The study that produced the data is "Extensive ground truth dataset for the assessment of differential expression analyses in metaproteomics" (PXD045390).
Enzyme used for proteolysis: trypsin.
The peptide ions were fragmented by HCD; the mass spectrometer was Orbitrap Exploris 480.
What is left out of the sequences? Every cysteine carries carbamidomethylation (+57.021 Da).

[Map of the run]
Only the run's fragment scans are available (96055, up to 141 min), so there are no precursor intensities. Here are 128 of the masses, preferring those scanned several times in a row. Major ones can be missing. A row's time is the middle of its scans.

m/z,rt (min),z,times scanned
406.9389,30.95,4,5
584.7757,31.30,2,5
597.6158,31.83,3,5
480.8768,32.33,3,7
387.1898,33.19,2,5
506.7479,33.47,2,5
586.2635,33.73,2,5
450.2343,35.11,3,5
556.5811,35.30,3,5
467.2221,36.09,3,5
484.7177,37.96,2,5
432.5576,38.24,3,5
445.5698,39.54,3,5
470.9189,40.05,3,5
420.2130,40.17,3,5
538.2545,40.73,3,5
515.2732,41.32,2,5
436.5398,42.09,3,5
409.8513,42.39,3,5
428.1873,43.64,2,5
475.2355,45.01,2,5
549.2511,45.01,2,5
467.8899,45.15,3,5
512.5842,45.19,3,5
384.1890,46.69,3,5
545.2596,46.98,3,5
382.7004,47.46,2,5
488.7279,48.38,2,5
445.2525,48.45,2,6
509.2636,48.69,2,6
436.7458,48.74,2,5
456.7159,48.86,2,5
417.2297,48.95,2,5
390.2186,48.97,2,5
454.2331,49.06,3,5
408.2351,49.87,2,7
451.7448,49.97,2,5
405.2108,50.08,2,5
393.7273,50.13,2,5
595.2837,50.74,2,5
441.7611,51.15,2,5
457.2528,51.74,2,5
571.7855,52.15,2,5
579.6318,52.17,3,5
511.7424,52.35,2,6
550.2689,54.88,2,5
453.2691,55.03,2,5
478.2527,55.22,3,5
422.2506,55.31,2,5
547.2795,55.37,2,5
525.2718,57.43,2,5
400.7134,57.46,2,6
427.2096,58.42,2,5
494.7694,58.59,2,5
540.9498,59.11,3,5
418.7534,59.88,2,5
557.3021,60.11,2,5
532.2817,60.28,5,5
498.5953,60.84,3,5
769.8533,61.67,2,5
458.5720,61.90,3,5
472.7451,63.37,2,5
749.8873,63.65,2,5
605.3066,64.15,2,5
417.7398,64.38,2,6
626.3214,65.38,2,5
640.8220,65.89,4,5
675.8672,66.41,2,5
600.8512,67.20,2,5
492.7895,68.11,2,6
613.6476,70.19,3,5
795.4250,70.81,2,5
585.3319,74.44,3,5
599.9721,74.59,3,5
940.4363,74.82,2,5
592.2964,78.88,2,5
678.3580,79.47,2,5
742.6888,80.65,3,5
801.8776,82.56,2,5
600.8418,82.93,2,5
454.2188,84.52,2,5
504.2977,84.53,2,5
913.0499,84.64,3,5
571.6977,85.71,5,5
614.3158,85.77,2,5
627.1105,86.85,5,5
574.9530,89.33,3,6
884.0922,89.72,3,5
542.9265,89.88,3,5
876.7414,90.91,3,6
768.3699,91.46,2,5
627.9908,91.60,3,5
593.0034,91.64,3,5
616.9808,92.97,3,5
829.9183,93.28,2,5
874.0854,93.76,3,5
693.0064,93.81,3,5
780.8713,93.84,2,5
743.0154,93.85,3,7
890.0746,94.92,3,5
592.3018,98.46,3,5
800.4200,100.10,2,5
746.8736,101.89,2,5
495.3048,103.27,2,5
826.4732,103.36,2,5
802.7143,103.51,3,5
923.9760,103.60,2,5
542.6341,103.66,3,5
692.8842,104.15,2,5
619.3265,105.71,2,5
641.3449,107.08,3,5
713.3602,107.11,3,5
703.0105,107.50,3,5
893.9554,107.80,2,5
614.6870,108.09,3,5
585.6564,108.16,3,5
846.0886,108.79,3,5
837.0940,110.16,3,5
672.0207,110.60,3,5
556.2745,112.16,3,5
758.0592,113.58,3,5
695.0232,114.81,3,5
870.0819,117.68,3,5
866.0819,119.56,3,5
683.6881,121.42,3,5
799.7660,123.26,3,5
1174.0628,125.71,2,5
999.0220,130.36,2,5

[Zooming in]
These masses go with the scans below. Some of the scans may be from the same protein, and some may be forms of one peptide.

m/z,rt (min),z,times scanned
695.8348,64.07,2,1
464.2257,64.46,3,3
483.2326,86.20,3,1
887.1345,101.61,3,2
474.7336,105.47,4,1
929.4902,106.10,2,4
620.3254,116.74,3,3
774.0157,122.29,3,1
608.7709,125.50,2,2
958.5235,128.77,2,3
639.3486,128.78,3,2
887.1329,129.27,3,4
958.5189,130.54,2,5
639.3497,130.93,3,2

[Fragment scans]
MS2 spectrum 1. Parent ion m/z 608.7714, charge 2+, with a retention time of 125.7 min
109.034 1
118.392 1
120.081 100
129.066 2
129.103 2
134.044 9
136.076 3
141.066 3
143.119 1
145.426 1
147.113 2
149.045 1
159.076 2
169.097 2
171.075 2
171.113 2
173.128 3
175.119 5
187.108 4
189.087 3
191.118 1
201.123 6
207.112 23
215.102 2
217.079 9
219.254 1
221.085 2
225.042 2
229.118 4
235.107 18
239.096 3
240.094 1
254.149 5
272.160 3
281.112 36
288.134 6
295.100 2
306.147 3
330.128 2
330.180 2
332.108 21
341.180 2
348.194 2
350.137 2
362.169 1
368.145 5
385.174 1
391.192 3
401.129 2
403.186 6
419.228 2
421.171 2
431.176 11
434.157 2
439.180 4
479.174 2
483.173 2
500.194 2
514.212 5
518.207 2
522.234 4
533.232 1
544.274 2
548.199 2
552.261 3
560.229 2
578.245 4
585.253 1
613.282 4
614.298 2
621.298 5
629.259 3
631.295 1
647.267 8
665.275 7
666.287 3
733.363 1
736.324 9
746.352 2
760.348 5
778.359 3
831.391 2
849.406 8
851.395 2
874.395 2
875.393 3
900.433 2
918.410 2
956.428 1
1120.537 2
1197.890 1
Assignments:
y1+: 134.044
y2+: 281.112
y3+: 368.145
y4+: 439.180
y5+: 552.261
b2+: 217.079
b3+: 332.108
b4+: 431.176
b5+: 578.245
b6+: 665.275
b7+: 778.359
y3-H2O+: 350.137
y4-H2O+: 421.171
b5-H2O+: 560.229
b6-H2O+: 647.267
b7-H2O+: 760.348
b8-H2O+: 831.391
b9-H2O+: 918.410
a2+: 189.087
internal AS-H2O: 141.066
internal AS: 159.076
internal SI-CO: 173.128
internal DV-CO: 187.108
internal SI: 201.123
internal FS-CO: 207.112
internal DV: 215.102
internal FS: 235.107
internal SIA-H2O: 254.149
internal SIA: 272.160
internal DDV: 330.128
internal FSI-H2O: 330.180
internal FSI: 348.194
internal DVF: 362.169
internal FSIA: 419.228
F immonium: 120.081
Proposed peptide: TDDVFSIASFD
Confidence: 99%
From: Phasin domain-containing protein (RL0770, Q1ML89, Rhizobium johnstonii)

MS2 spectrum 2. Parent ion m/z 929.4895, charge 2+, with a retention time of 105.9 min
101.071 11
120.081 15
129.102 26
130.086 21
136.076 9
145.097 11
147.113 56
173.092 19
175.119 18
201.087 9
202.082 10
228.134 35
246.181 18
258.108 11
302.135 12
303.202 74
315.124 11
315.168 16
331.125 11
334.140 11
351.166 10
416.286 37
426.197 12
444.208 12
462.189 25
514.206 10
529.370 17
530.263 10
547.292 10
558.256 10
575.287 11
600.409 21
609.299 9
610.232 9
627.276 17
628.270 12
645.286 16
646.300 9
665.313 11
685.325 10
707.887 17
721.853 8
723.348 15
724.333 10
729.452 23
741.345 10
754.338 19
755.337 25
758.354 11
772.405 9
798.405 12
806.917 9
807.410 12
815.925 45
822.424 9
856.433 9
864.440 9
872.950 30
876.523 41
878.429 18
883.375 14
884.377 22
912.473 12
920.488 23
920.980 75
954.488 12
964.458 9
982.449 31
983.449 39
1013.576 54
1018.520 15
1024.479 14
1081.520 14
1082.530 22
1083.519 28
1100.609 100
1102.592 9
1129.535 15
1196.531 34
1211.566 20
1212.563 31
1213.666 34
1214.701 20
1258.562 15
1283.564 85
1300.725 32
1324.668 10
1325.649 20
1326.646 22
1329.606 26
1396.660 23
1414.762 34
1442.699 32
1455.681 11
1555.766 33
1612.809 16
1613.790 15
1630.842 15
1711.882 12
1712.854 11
Assignments:
y1+: 147.113
y2+: 246.181
y3+: 303.202
y4+: 416.286
y5+: 529.370
y6+: 600.409
y7+: 729.452
y8+: 876.523
y9+: 1013.576
y10+: 1100.609
y12+: 1300.725
y13+: 1414.762
y13++: 707.887
y14++: 772.405
y15+: 1630.842
y15++: 815.925
y16++: 872.950
b2+: 228.134
b3+: 315.168
b4+: 444.208
b5+: 558.256
b6+: 645.286
b7+: 758.354
b9+: 982.449
b10+: 1129.535
b11+: 1258.562
b12+: 1329.606
b12++: 665.313
b13+: 1442.699
b13++: 721.853
b14+: 1555.766
b15+: 1612.809
b15++: 806.917
b16+: 1711.882
b16++: 856.433
y1-H2O+: 129.102
y1-NH3+: 130.086
y15-NH3+: 1613.790
y15-NH3++: 807.410
y16-NH3++: 864.440
b4-H2O+: 426.197
b6-H2O+: 627.276
b7-NH3+: 741.345
b9-H2O+: 964.458
precursor-H2O++: 920.488
precursor-NH3++: 920.980
internal EA-CO: 173.092
internal EA: 201.087
internal NS: 202.082
internal NSE: 331.125
F immonium: 120.081
Proposed peptide: INSENSLSHFEALLGVK
Confidence: 99%
From: Phasin domain-containing protein (RL0770, Q1ML89, Rhizobium johnstonii)
Probably mixed in: FGEQISGDSDVNFWTR, charge 2, m/z 929.42; its peaks: y1+ 175.119, b3+ 334.140, y6+ 822.424, y8+ 1024.479, y10+ 1196.531, y11+ 1283.564

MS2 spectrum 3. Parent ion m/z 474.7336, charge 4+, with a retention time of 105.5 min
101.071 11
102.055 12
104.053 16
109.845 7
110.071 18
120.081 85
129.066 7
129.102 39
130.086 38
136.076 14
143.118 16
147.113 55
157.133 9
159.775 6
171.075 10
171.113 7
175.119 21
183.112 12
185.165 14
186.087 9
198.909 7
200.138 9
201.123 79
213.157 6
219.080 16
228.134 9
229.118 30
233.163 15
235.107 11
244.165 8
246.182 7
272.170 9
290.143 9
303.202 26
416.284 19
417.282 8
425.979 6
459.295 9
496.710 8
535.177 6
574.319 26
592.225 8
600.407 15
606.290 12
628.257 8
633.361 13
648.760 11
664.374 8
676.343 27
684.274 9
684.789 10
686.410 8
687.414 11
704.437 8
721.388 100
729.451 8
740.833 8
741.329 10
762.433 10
Against scan 2, this peptide measures about 37.94 Da heavier. The peaks in common include that scan's b2+, y1+, y2+, y3+, y4+, y6+ and y7+. Moved by the same mass, divided by the ion's charge: that scan's b12++ to 684.274.
Assignments:
y1+: 147.113
y2+: 246.182
y3+: 303.202
y4+: 416.284
y6+: 600.407
y7+: 729.451
b2+: 228.134
b11++: 648.760
b12++: 684.274
y1-H2O+: 129.102
y1-NH3+: 130.086
a2+: 200.138
E immonium: 102.055
H immonium: 110.071
F immonium: 120.081
Proposed peptide: INSENSLSHFEALLGVK and a calcium ion in place of two protons (+37.947 Da), position not fixed by the fragments
Confidence: 90%
From: Phasin domain-containing protein (RL0770, Q1ML89, Rhizobium johnstonii)

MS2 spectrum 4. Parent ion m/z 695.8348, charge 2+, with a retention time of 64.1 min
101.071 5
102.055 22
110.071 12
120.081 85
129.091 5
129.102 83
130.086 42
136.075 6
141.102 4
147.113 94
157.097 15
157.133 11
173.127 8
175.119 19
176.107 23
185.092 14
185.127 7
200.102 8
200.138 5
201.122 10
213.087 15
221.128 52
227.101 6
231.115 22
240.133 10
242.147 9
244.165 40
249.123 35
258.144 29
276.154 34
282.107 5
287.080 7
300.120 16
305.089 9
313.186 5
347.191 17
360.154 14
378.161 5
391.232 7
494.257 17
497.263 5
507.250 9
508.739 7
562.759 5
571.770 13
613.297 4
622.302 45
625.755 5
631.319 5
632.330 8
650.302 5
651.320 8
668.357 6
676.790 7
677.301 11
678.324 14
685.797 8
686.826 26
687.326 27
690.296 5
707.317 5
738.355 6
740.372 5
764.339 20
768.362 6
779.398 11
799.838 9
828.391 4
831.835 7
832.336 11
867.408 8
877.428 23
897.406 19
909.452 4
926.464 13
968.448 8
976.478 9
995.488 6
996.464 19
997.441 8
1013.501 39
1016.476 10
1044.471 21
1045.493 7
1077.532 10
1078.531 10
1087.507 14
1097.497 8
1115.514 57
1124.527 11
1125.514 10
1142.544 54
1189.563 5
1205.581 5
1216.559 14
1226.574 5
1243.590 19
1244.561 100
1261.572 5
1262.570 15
Assignments:
y1+: 147.113
y2+: 276.154
y3+: 347.191
y4+: 494.257
y6+: 779.398
y7+: 926.464
y8+: 1013.501
y8++: 507.250
y9+: 1142.544
y9++: 571.770
y10+: 1243.590
y10++: 622.302
b2+: 249.123
b3+: 378.161
b6+: 768.362
b7+: 897.406
b8+: 1044.471
b9+: 1115.514
b10+: 1244.561
y1-H2O+: 129.102
y1-NH3+: 130.086
y2-H2O+: 258.144
y7-NH3+: 909.452
y8-H2O+: 995.488
y8-NH3+: 996.464
y9-H2O+: 1124.527
y9-NH3+: 1125.514
y10-NH3+: 1226.574
y10-H2O++: 613.297
b2-H2O+: 231.115
b3-H2O+: 360.154
b9-H2O+: 1097.497
a2+: 221.128
a6+: 740.372
a8+: 1016.476
a10+: 1216.559
precursor-H2O++: 686.826
precursor-NH3++: 687.326
E immonium: 102.055
F immonium: 120.081
Proposed peptide: FTESFREFAEK
Confidence: 99%
From: Phasin domain-containing protein (RL0770, Q1ML89, Rhizobium johnstonii)

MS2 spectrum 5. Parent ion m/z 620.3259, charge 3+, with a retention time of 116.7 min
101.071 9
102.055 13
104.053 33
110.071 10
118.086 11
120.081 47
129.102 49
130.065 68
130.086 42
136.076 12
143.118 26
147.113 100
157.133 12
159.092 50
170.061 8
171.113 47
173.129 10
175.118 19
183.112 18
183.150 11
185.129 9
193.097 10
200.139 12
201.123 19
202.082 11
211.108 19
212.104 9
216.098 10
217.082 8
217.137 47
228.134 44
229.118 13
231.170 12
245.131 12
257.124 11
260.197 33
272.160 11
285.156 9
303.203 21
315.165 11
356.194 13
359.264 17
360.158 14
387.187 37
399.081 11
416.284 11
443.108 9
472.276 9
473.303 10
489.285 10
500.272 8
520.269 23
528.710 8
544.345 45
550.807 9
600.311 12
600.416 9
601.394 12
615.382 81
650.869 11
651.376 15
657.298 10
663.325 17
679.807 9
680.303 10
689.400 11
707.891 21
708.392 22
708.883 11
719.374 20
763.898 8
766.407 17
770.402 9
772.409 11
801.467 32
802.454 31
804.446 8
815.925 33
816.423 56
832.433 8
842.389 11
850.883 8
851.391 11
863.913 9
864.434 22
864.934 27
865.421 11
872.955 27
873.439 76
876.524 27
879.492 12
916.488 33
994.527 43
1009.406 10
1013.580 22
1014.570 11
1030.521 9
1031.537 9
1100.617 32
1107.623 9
Assignments:
y1+: 147.113
y3+: 303.203
y4+: 416.284
y6+: 600.416
y8+: 876.524
y9+: 1013.580
y10+: 1100.617
y10++: 550.807
y12++: 650.869
y13++: 707.891
y14++: 772.409
y15++: 815.925
y16++: 872.955
b2+: 228.134
b3+: 315.165
y1-H2O+: 129.102
y1-NH3+: 130.086
y14-NH3++: 763.898
y16-NH3++: 864.434
b2-NH3+: 211.108
a2+: 200.139
E immonium: 102.055
H immonium: 110.071
F immonium: 120.081
y12++ 13C: 651.376
y13++ 13C: 708.392
y15++ 13C: 816.423
y16-NH3++ 13C: 864.934
Proposed peptide: INSENSLSHFEALLGVK isolated at M+1
Confidence: 60%
Close rivals: INSEN[Deamidated]SLSHFEALLGVK (20%)
Deamidation and a 13C precursor both add about 1 Da.
From: Phasin domain-containing protein (RL0770, Q1ML89, Rhizobium johnstonii)

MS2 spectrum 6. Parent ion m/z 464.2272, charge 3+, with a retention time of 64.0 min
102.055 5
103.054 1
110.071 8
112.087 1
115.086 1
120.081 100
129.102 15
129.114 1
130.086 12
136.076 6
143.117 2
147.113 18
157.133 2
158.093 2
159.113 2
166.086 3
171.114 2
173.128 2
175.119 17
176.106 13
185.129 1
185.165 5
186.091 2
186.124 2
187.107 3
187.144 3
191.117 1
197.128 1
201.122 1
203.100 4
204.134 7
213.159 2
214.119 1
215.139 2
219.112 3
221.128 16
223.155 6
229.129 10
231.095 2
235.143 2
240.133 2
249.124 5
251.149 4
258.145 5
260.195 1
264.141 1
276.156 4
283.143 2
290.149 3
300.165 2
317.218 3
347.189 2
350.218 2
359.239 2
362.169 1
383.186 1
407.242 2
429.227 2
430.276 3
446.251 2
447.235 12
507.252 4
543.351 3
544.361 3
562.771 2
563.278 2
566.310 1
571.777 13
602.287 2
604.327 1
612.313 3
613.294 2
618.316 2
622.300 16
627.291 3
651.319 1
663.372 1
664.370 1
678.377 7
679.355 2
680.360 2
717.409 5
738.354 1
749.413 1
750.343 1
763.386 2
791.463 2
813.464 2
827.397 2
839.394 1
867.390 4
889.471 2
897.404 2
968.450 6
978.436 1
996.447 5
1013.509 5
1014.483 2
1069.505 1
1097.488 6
Same neutral mass as scan 4, at another charge and at about the same time. Recurring here: that scan's b7+, y1+, y2+, y3+, y8+, y8++, y9++ and y10++.
Assignments:
y1+: 147.113
y2+: 276.156
y3+: 347.189
y8+: 1013.509
y8++: 507.252
y9++: 571.777
y10++: 622.300
b2+: 249.124
b7+: 897.404
y1-H2O+: 129.102
y1-NH3+: 130.086
y2-H2O+: 258.145
y9-H2O++: 562.771
y10-H2O++: 613.294
b6-H2O+: 750.343
b9-H2O+: 1097.488
a2+: 221.128
internal FA-CO: 191.117
internal TE-CO: 203.100
internal FA: 219.112
internal TE: 231.095
E immonium: 102.055
R-NH3 immonium: 112.087
F immonium: 120.081
R immonium: 129.114
y9-H2O++ 13C: 563.278
Proposed peptide: FTESFREFAEK
Confidence: 99%
From: Phasin domain-containing protein (RL0770, Q1ML89, Rhizobium johnstonii)

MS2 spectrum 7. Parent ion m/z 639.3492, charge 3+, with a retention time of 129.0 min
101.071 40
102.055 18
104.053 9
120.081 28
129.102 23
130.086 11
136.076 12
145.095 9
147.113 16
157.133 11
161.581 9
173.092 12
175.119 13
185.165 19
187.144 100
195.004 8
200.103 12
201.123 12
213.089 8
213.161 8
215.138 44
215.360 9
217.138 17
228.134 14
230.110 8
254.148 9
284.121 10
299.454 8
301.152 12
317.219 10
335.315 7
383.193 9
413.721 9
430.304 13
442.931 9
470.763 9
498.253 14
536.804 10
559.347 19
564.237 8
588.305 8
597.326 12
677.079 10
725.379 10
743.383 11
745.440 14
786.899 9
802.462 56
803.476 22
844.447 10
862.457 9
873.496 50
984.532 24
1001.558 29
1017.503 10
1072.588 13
Assignments:
y1+: 147.113
y3+: 317.219
y4+: 430.304
y5+: 559.347
y7+: 745.440
y8+: 802.462
y9+: 873.496
y10+: 1001.558
y11+: 1072.588
y11++: 536.804
b2+: 215.138
b7+: 743.383
b8+: 844.447
y1-H2O+: 129.102
y1-NH3+: 130.086
y10-NH3+: 984.532
b5-H2O+: 498.253
b6-H2O+: 597.326
b7-H2O+: 725.379
a2+: 187.144
internal AT-CO: 145.095
internal AT: 173.092
internal AQ: 200.103
internal TV: 201.123
internal VQ: 228.134
internal QT: 230.110
internal QTA: 301.152
Q immonium: 101.071
E immonium: 102.055
Proposed peptide: TLEATVQTAQAGSVEIGLK
Confidence: 50%
Close rivals: TLEATVQTAQAGSVELGLK (50%)
The I/L forms fit the peaks equally well.
From: Phasin domain-containing protein (RL0770, Q1ML89, Rhizobium johnstonii)

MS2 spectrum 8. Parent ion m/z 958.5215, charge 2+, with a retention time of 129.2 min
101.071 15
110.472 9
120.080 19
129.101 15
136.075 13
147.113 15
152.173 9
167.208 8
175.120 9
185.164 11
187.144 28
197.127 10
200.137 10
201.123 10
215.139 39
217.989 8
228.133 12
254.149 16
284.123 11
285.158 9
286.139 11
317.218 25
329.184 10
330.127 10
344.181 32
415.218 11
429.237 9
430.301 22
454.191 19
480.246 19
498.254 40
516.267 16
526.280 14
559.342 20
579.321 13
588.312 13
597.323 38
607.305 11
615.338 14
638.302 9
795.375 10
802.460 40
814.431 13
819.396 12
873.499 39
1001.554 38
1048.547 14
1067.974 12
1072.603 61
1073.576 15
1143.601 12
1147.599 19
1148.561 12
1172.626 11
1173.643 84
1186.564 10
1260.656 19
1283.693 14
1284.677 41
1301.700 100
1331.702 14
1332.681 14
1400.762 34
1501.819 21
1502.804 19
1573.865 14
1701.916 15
Assignments:
y1+: 147.113
y3+: 317.218
y4+: 430.301
y5+: 559.342
y8+: 802.460
y9+: 873.499
y10+: 1001.554
y11+: 1072.603
y12+: 1173.643
y13+: 1301.700
y14+: 1400.762
y15+: 1501.819
y17+: 1701.916
b2+: 215.139
b3+: 344.181
b4+: 415.218
b5+: 516.267
b6+: 615.338
y1-H2O+: 129.101
y13-H2O+: 1283.693
y13-NH3+: 1284.677
b2-H2O+: 197.127
b5-H2O+: 498.254
b6-H2O+: 597.323
a2+: 187.144
internal TV: 201.123
internal VQ: 228.133
internal SVEI: 429.237
Q immonium: 101.071
Proposed peptide: TLEATVQTAQAGSVEIGLK
Confidence: 50%
Close rivals: TLEATVQTAQAGSVELGLK (50%)
The I/L forms fit the peaks equally well.
From: Phasin domain-containing protein (RL0770, Q1ML89, Rhizobium johnstonii)

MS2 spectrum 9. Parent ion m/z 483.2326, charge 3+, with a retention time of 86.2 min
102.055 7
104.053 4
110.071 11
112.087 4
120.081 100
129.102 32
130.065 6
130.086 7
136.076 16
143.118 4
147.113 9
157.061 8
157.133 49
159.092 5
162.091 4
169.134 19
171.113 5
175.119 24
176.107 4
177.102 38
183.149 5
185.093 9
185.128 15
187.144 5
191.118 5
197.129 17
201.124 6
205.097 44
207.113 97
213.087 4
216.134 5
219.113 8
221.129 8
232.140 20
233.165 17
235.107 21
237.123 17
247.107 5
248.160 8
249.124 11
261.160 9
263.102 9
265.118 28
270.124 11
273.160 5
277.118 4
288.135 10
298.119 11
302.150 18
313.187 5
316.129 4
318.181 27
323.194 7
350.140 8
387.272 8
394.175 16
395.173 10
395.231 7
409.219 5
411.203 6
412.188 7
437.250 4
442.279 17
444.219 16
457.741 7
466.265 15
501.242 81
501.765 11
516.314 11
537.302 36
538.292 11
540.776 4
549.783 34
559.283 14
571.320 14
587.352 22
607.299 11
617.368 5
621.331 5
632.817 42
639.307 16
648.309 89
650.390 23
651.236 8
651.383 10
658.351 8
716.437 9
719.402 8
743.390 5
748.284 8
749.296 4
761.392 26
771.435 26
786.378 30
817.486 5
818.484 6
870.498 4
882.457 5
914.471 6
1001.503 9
Assignments:
y1+: 175.119
y3+: 409.219
y5+: 639.307
y6+: 786.378
y7+: 914.471
y7++: 457.741
y8+: 1001.503
y9++: 549.783
y10++: 607.299
b2+: 235.107
b3+: 350.140
y9-H2O++: 540.776
a2+: 207.113
internal PSK: 313.187
E immonium: 102.055
R-NH3 immonium: 112.087
F immonium: 120.081
Proposed peptide: SFDPSKFTESFR
Confidence: 95%
From: Phasin domain-containing protein (RL0770, Q1ML89, Rhizobium johnstonii)

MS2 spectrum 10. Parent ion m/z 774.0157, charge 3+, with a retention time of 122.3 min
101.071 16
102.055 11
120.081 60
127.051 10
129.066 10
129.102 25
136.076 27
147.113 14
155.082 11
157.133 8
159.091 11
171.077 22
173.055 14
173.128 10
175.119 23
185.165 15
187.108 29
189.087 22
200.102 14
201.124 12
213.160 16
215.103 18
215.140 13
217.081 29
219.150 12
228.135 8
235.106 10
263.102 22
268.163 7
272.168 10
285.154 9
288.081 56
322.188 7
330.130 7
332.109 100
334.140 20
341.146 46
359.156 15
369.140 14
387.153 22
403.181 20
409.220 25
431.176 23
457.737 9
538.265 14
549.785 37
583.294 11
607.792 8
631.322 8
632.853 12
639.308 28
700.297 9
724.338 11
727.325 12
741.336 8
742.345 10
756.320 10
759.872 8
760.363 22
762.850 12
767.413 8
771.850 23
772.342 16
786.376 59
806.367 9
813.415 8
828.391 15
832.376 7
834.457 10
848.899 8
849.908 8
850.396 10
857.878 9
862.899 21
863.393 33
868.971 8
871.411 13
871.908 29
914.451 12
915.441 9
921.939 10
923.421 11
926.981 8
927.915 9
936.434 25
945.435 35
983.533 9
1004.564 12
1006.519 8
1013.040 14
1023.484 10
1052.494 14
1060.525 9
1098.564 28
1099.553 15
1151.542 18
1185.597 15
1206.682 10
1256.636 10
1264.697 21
Against scan 9, the neutral mass is about 872.35 Da heavier. The peaks in common include that scan's y1+, y3+, y5+, y6+, y7++ and y9++.
Assignments:
y1+: 175.119
y2+: 322.188
y3+: 409.220
y4+: 538.265
y5+: 639.308
y6+: 786.376
y7++: 457.737
y9+: 1098.564
y9++: 549.785
y13++: 771.850
y14++: 828.391
y15++: 871.908
y16++: 945.435
y18++: 1052.494
b2+: 217.081
b3+: 332.109
b4+: 431.176
b9+: 936.434
y12-H2O++: 727.325
y13-H2O++: 762.850
y15-H2O++: 862.899
y15-NH3++: 863.393
b7-H2O+: 760.363
b15-H2O++: 832.376
a2+: 189.087
a4+: 403.181
internal SI-CO: 173.128
internal DV-CO: 187.108
internal SI: 201.124
internal DV: 215.103
internal FS: 235.106
internal DDV: 330.130
E immonium: 102.055
F immonium: 120.081
Proposed peptide: TDDVFSIASFDPSKFTESFR and an aluminium ion in place of three protons (+23.958 Da), position not fixed by the fragments
Confidence: 90%
From: Phasin domain-containing protein (RL0770, Q1ML89, Rhizobium johnstonii)

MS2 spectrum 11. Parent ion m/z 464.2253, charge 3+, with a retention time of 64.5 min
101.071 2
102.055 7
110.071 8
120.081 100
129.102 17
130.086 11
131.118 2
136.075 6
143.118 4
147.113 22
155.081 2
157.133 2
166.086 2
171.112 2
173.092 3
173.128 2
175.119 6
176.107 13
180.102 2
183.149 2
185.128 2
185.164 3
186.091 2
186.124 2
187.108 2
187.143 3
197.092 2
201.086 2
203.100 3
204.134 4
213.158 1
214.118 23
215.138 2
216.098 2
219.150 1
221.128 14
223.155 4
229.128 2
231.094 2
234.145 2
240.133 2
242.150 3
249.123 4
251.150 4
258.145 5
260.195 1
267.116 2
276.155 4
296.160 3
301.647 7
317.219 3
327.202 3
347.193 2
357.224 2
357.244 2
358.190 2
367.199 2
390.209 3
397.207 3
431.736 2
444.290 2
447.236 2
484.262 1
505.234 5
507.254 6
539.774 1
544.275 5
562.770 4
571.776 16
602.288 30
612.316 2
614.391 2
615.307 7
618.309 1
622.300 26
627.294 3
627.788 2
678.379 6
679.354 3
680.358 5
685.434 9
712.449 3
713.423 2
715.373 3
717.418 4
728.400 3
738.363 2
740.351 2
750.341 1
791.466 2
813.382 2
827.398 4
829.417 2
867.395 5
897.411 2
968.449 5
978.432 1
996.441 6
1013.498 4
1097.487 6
Same neutral mass as scan 4, at another charge and at about the same time. Recurring here: scan 4's b7+, y1+, y2+, y3+, y8+, y8++, y9++ and y10++.
Assignments:
y1+: 147.113
y2+: 276.155
y3+: 347.193
y6++: 390.209
y8+: 1013.498
y8++: 507.254
y9++: 571.776
y10++: 622.300
b2+: 249.123
b7+: 897.411
y1-H2O+: 129.102
y1-NH3+: 130.086
y2-H2O+: 258.145
y9-H2O++: 562.770
a2+: 221.128
internal AE-CO: 173.092
internal AE: 201.086
E immonium: 102.055
F immonium: 120.081
Proposed peptide: FTESFREFAEK
Confidence: 99%
From: Phasin domain-containing protein (RL0770, Q1ML89, Rhizobium johnstonii)

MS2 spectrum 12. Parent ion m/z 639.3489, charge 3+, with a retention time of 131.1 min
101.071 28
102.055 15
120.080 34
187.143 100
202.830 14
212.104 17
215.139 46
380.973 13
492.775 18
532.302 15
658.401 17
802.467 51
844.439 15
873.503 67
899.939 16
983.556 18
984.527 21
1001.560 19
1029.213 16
Assignments:
y8+: 802.467
y9+: 873.503
y10+: 1001.560
b2+: 215.139
b8+: 844.439
y10-H2O+: 983.556
y10-NH3+: 984.527
y10-NH3++: 492.775
a2+: 187.143
Q immonium: 101.071
E immonium: 102.055
Proposed peptide: TLEATVQTAQAGSVEIGLK
Confidence: 45%
Close rivals: TLEATVQTAQAGSVELGLK (45%)
The I/L forms fit the peaks equally well.
From: Phasin domain-containing protein (RL0770, Q1ML89, Rhizobium johnstonii)

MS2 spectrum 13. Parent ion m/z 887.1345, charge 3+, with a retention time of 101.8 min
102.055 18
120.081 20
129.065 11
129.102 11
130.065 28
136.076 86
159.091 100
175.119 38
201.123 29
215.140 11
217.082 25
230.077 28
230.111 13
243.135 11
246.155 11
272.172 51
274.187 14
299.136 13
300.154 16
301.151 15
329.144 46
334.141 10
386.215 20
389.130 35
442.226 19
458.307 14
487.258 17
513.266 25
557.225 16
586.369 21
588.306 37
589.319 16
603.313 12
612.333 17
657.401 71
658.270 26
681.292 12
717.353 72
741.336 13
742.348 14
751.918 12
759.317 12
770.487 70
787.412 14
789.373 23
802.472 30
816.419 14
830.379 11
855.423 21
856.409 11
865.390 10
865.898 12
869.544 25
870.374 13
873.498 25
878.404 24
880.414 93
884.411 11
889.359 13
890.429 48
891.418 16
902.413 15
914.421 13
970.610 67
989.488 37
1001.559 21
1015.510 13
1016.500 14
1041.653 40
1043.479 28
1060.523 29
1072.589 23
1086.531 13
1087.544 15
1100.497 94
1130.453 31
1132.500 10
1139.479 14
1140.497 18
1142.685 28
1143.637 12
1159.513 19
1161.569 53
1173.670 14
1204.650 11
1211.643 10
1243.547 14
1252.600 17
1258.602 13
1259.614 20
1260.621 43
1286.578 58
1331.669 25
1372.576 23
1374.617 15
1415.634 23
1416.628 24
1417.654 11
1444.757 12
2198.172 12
Assignments:
y8+: 802.472
y9+: 873.498
y10+: 1001.559
y11+: 1072.589
y12+: 1173.670
b3+: 230.111
b11+: 1087.544
b13+: 1259.614
y1-H2O+: 129.102
E immonium: 102.055
Proposed peptide: TAGEEAGKTLEATVQTAQAGSVEIGLK
Confidence: 45%
Close rivals: TAGEEAGKTLEATVQTAQAGSVELGLK (45%)
The I/L forms fit the peaks equally well.
From: Phasin domain-containing protein (RL0770, Q1ML89, Rhizobium johnstonii)
Probably mixed in: DTGDPATTEGGQIEWGYYETTNPR, charge 3, m/z 886.72; its peaks: y1+ 175.119, b2+ 217.082, y2+ 272.172, y3+ 386.215, b4+ 389.130, y4+ 487.258, y5+ 588.306, b7+ 658.270, y6+ 717.353, b8+ 759.317, y7+ 880.414, y8+ 1043.479, y9+ 1100.497, b12+ 1130.453, b13+ 1243.547, y10+ 1286.578, b14+ 1372.576

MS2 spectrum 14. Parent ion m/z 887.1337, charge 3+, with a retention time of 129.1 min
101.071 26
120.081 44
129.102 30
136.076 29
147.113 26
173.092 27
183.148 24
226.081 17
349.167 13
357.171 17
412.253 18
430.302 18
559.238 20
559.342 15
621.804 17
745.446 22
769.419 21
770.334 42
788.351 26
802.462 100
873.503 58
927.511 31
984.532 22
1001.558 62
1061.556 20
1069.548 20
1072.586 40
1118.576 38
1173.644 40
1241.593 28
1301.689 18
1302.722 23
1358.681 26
Assignments:
y1+: 147.113
y4+: 430.302
y5+: 559.342
y7+: 745.446
y8+: 802.462
y9+: 873.503
y10+: 1001.558
y11+: 1072.586
y12+: 1173.644
y13+: 1301.689
b2+: 173.092
b6+: 559.238
b14+: 1358.681
y1-H2O+: 129.102
y10-NH3+: 984.532
b13-H2O+: 1241.593
b13-NH3++: 621.804
Q immonium: 101.071
Proposed peptide: TAGEEAGKTLEATVQTAQAGSVEIGLK
Confidence: 45%
Close rivals: TAGEEAGKTLEATVQTAQAGSVELGLK (45%)
The I/L forms fit the peaks equally well.
From: Phasin domain-containing protein (RL0770, Q1ML89, Rhizobium johnstonii)

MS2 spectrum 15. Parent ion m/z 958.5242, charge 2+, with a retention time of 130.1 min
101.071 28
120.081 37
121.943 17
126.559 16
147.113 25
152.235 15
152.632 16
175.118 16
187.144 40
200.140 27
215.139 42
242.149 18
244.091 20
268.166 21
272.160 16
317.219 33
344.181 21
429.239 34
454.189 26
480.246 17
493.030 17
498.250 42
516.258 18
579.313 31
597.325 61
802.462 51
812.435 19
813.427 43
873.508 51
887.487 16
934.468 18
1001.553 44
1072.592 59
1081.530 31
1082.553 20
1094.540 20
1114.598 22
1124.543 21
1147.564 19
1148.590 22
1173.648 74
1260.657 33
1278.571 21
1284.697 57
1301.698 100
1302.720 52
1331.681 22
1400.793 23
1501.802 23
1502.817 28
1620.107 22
Assignments:
y1+: 147.113
y3+: 317.219
y8+: 802.462
y9+: 873.508
y10+: 1001.553
y11+: 1072.592
y12+: 1173.648
y13+: 1301.698
y14+: 1400.793
y15+: 1501.802
b2+: 215.139
b3+: 344.181
b5+: 516.258
y13-NH3+: 1284.697
b5-H2O+: 498.250
b6-H2O+: 597.325
a2+: 187.144
internal ATV: 272.160
Q immonium: 101.071
y15+ 13C: 1502.817
Proposed peptide: TLEATVQTAQAGSVEIGLK
Confidence: 50%
Close rivals: TLEATVQTAQAGSVELGLK (50%)
The I/L forms fit the peaks equally well.
From: Phasin domain-containing protein (RL0770, Q1ML89, Rhizobium johnstonii)

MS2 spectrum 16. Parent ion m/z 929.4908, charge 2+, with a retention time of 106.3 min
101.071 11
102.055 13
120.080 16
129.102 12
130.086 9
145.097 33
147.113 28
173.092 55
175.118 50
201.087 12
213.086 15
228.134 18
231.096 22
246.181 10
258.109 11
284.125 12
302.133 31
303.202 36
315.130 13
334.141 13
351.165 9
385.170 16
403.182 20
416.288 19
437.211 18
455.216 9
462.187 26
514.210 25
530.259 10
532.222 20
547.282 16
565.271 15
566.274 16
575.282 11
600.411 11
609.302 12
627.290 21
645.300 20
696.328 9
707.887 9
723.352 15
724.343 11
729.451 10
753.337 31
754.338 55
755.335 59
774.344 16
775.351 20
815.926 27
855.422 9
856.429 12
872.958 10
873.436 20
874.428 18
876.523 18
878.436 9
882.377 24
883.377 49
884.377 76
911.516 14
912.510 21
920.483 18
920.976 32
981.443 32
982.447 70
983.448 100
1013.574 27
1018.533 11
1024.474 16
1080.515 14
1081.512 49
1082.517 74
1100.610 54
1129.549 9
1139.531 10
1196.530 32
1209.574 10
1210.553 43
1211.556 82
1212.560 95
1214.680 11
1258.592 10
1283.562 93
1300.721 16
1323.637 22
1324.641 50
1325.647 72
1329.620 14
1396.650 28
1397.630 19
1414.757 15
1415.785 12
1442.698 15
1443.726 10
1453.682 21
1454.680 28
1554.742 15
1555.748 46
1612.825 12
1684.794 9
The same precursor as scan 2 and at about the same time. Shared peaks include that scan's y8+, y9+, y10+, y12+, y13+, y13++, y15++ and y16++.
Assignments:
y1+: 147.113
y2+: 246.181
y3+: 303.202
y4+: 416.288
y6+: 600.411
y7+: 729.451
y8+: 876.523
y9+: 1013.574
y10+: 1100.610
y12+: 1300.721
y13+: 1414.757
y13++: 707.887
y15++: 815.926
y16++: 872.958
b2+: 228.134
b9+: 982.447
b10+: 1129.549
b10++: 565.271
b11+: 1258.592
b12+: 1329.620
b13+: 1442.698
b14+: 1555.748
b15+: 1612.825
b16++: 856.429
y1-H2O+: 129.102
y1-NH3+: 130.086
precursor-H2O++: 920.483
precursor-NH3++: 920.976
E immonium: 102.055
F immonium: 120.080
Proposed peptide: INSENSLSHFEALLGVK
Confidence: 99%
From: Phasin domain-containing protein (RL0770, Q1ML89, Rhizobium johnstonii)

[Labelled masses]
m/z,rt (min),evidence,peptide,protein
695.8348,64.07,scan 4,FTESFREFAEK,Phasin domain-containing protein (Q1ML89)
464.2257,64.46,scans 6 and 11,FTESFREFAEK,Phasin domain-containing protein (Q1ML89)
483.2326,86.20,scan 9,SFDPSKFTESFR,Phasin domain-containing protein (Q1ML89)
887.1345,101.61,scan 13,TAGEEAGKTLEATVQTAQAGSVEIGLK (I or L uncertain),Phasin domain-containing protein (Q1ML89)
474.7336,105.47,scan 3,"INSENSLSHFEALLGVK, carrying a calcium ion in place of two protons (+37.947 Da) at an undetermined site",Phasin domain-containing protein (Q1ML89)
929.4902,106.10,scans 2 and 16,INSENSLSHFEALLGVK,Phasin domain-containing protein (Q1ML89)
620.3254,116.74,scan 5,INSENSLSHFEALLGVK isolated at M+1 (uncertain),Phasin domain-containing protein (Q1ML89)
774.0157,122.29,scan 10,"TDDVFSIASFDPSKFTESFR and an aluminium ion in place of three protons (+23.958 Da), position not fixed by the fragments",Phasin domain-containing protein (Q1ML89)
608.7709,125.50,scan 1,TDDVFSIASFD,Phasin domain-containing protein (Q1ML89)
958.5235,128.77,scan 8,TLEATVQTAQAGSVEIGLK (I or L uncertain),Phasin domain-containing protein (Q1ML89)
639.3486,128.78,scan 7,TLEATVQTAQAGSVEIGLK (I or L uncertain),Phasin domain-containing protein (Q1ML89)
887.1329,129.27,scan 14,TAGEEAGKTLEATVQTAQAGSVEIGLK (I or L uncertain),Phasin domain-containing protein (Q1ML89)
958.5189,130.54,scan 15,TLEATVQTAQAGSVEIGLK (I or L uncertain),Phasin domain-containing protein (Q1ML89)
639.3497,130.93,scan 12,TLEATVQTAQAGSVEIGLK (I or L uncertain),Phasin domain-containing protein (Q1ML89)

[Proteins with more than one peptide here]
- Scans 1, 2, 3, 4, 5, 6, 7, 8, 9, 10, 11, 12, 13, 14, 15 and 16: 7 peptides of Phasin domain-containing protein (RL0770, Q1ML89, Rhizobium johnstonii). These scans cover residues 6-30, 44-70 and 77-93 of its 149 residues.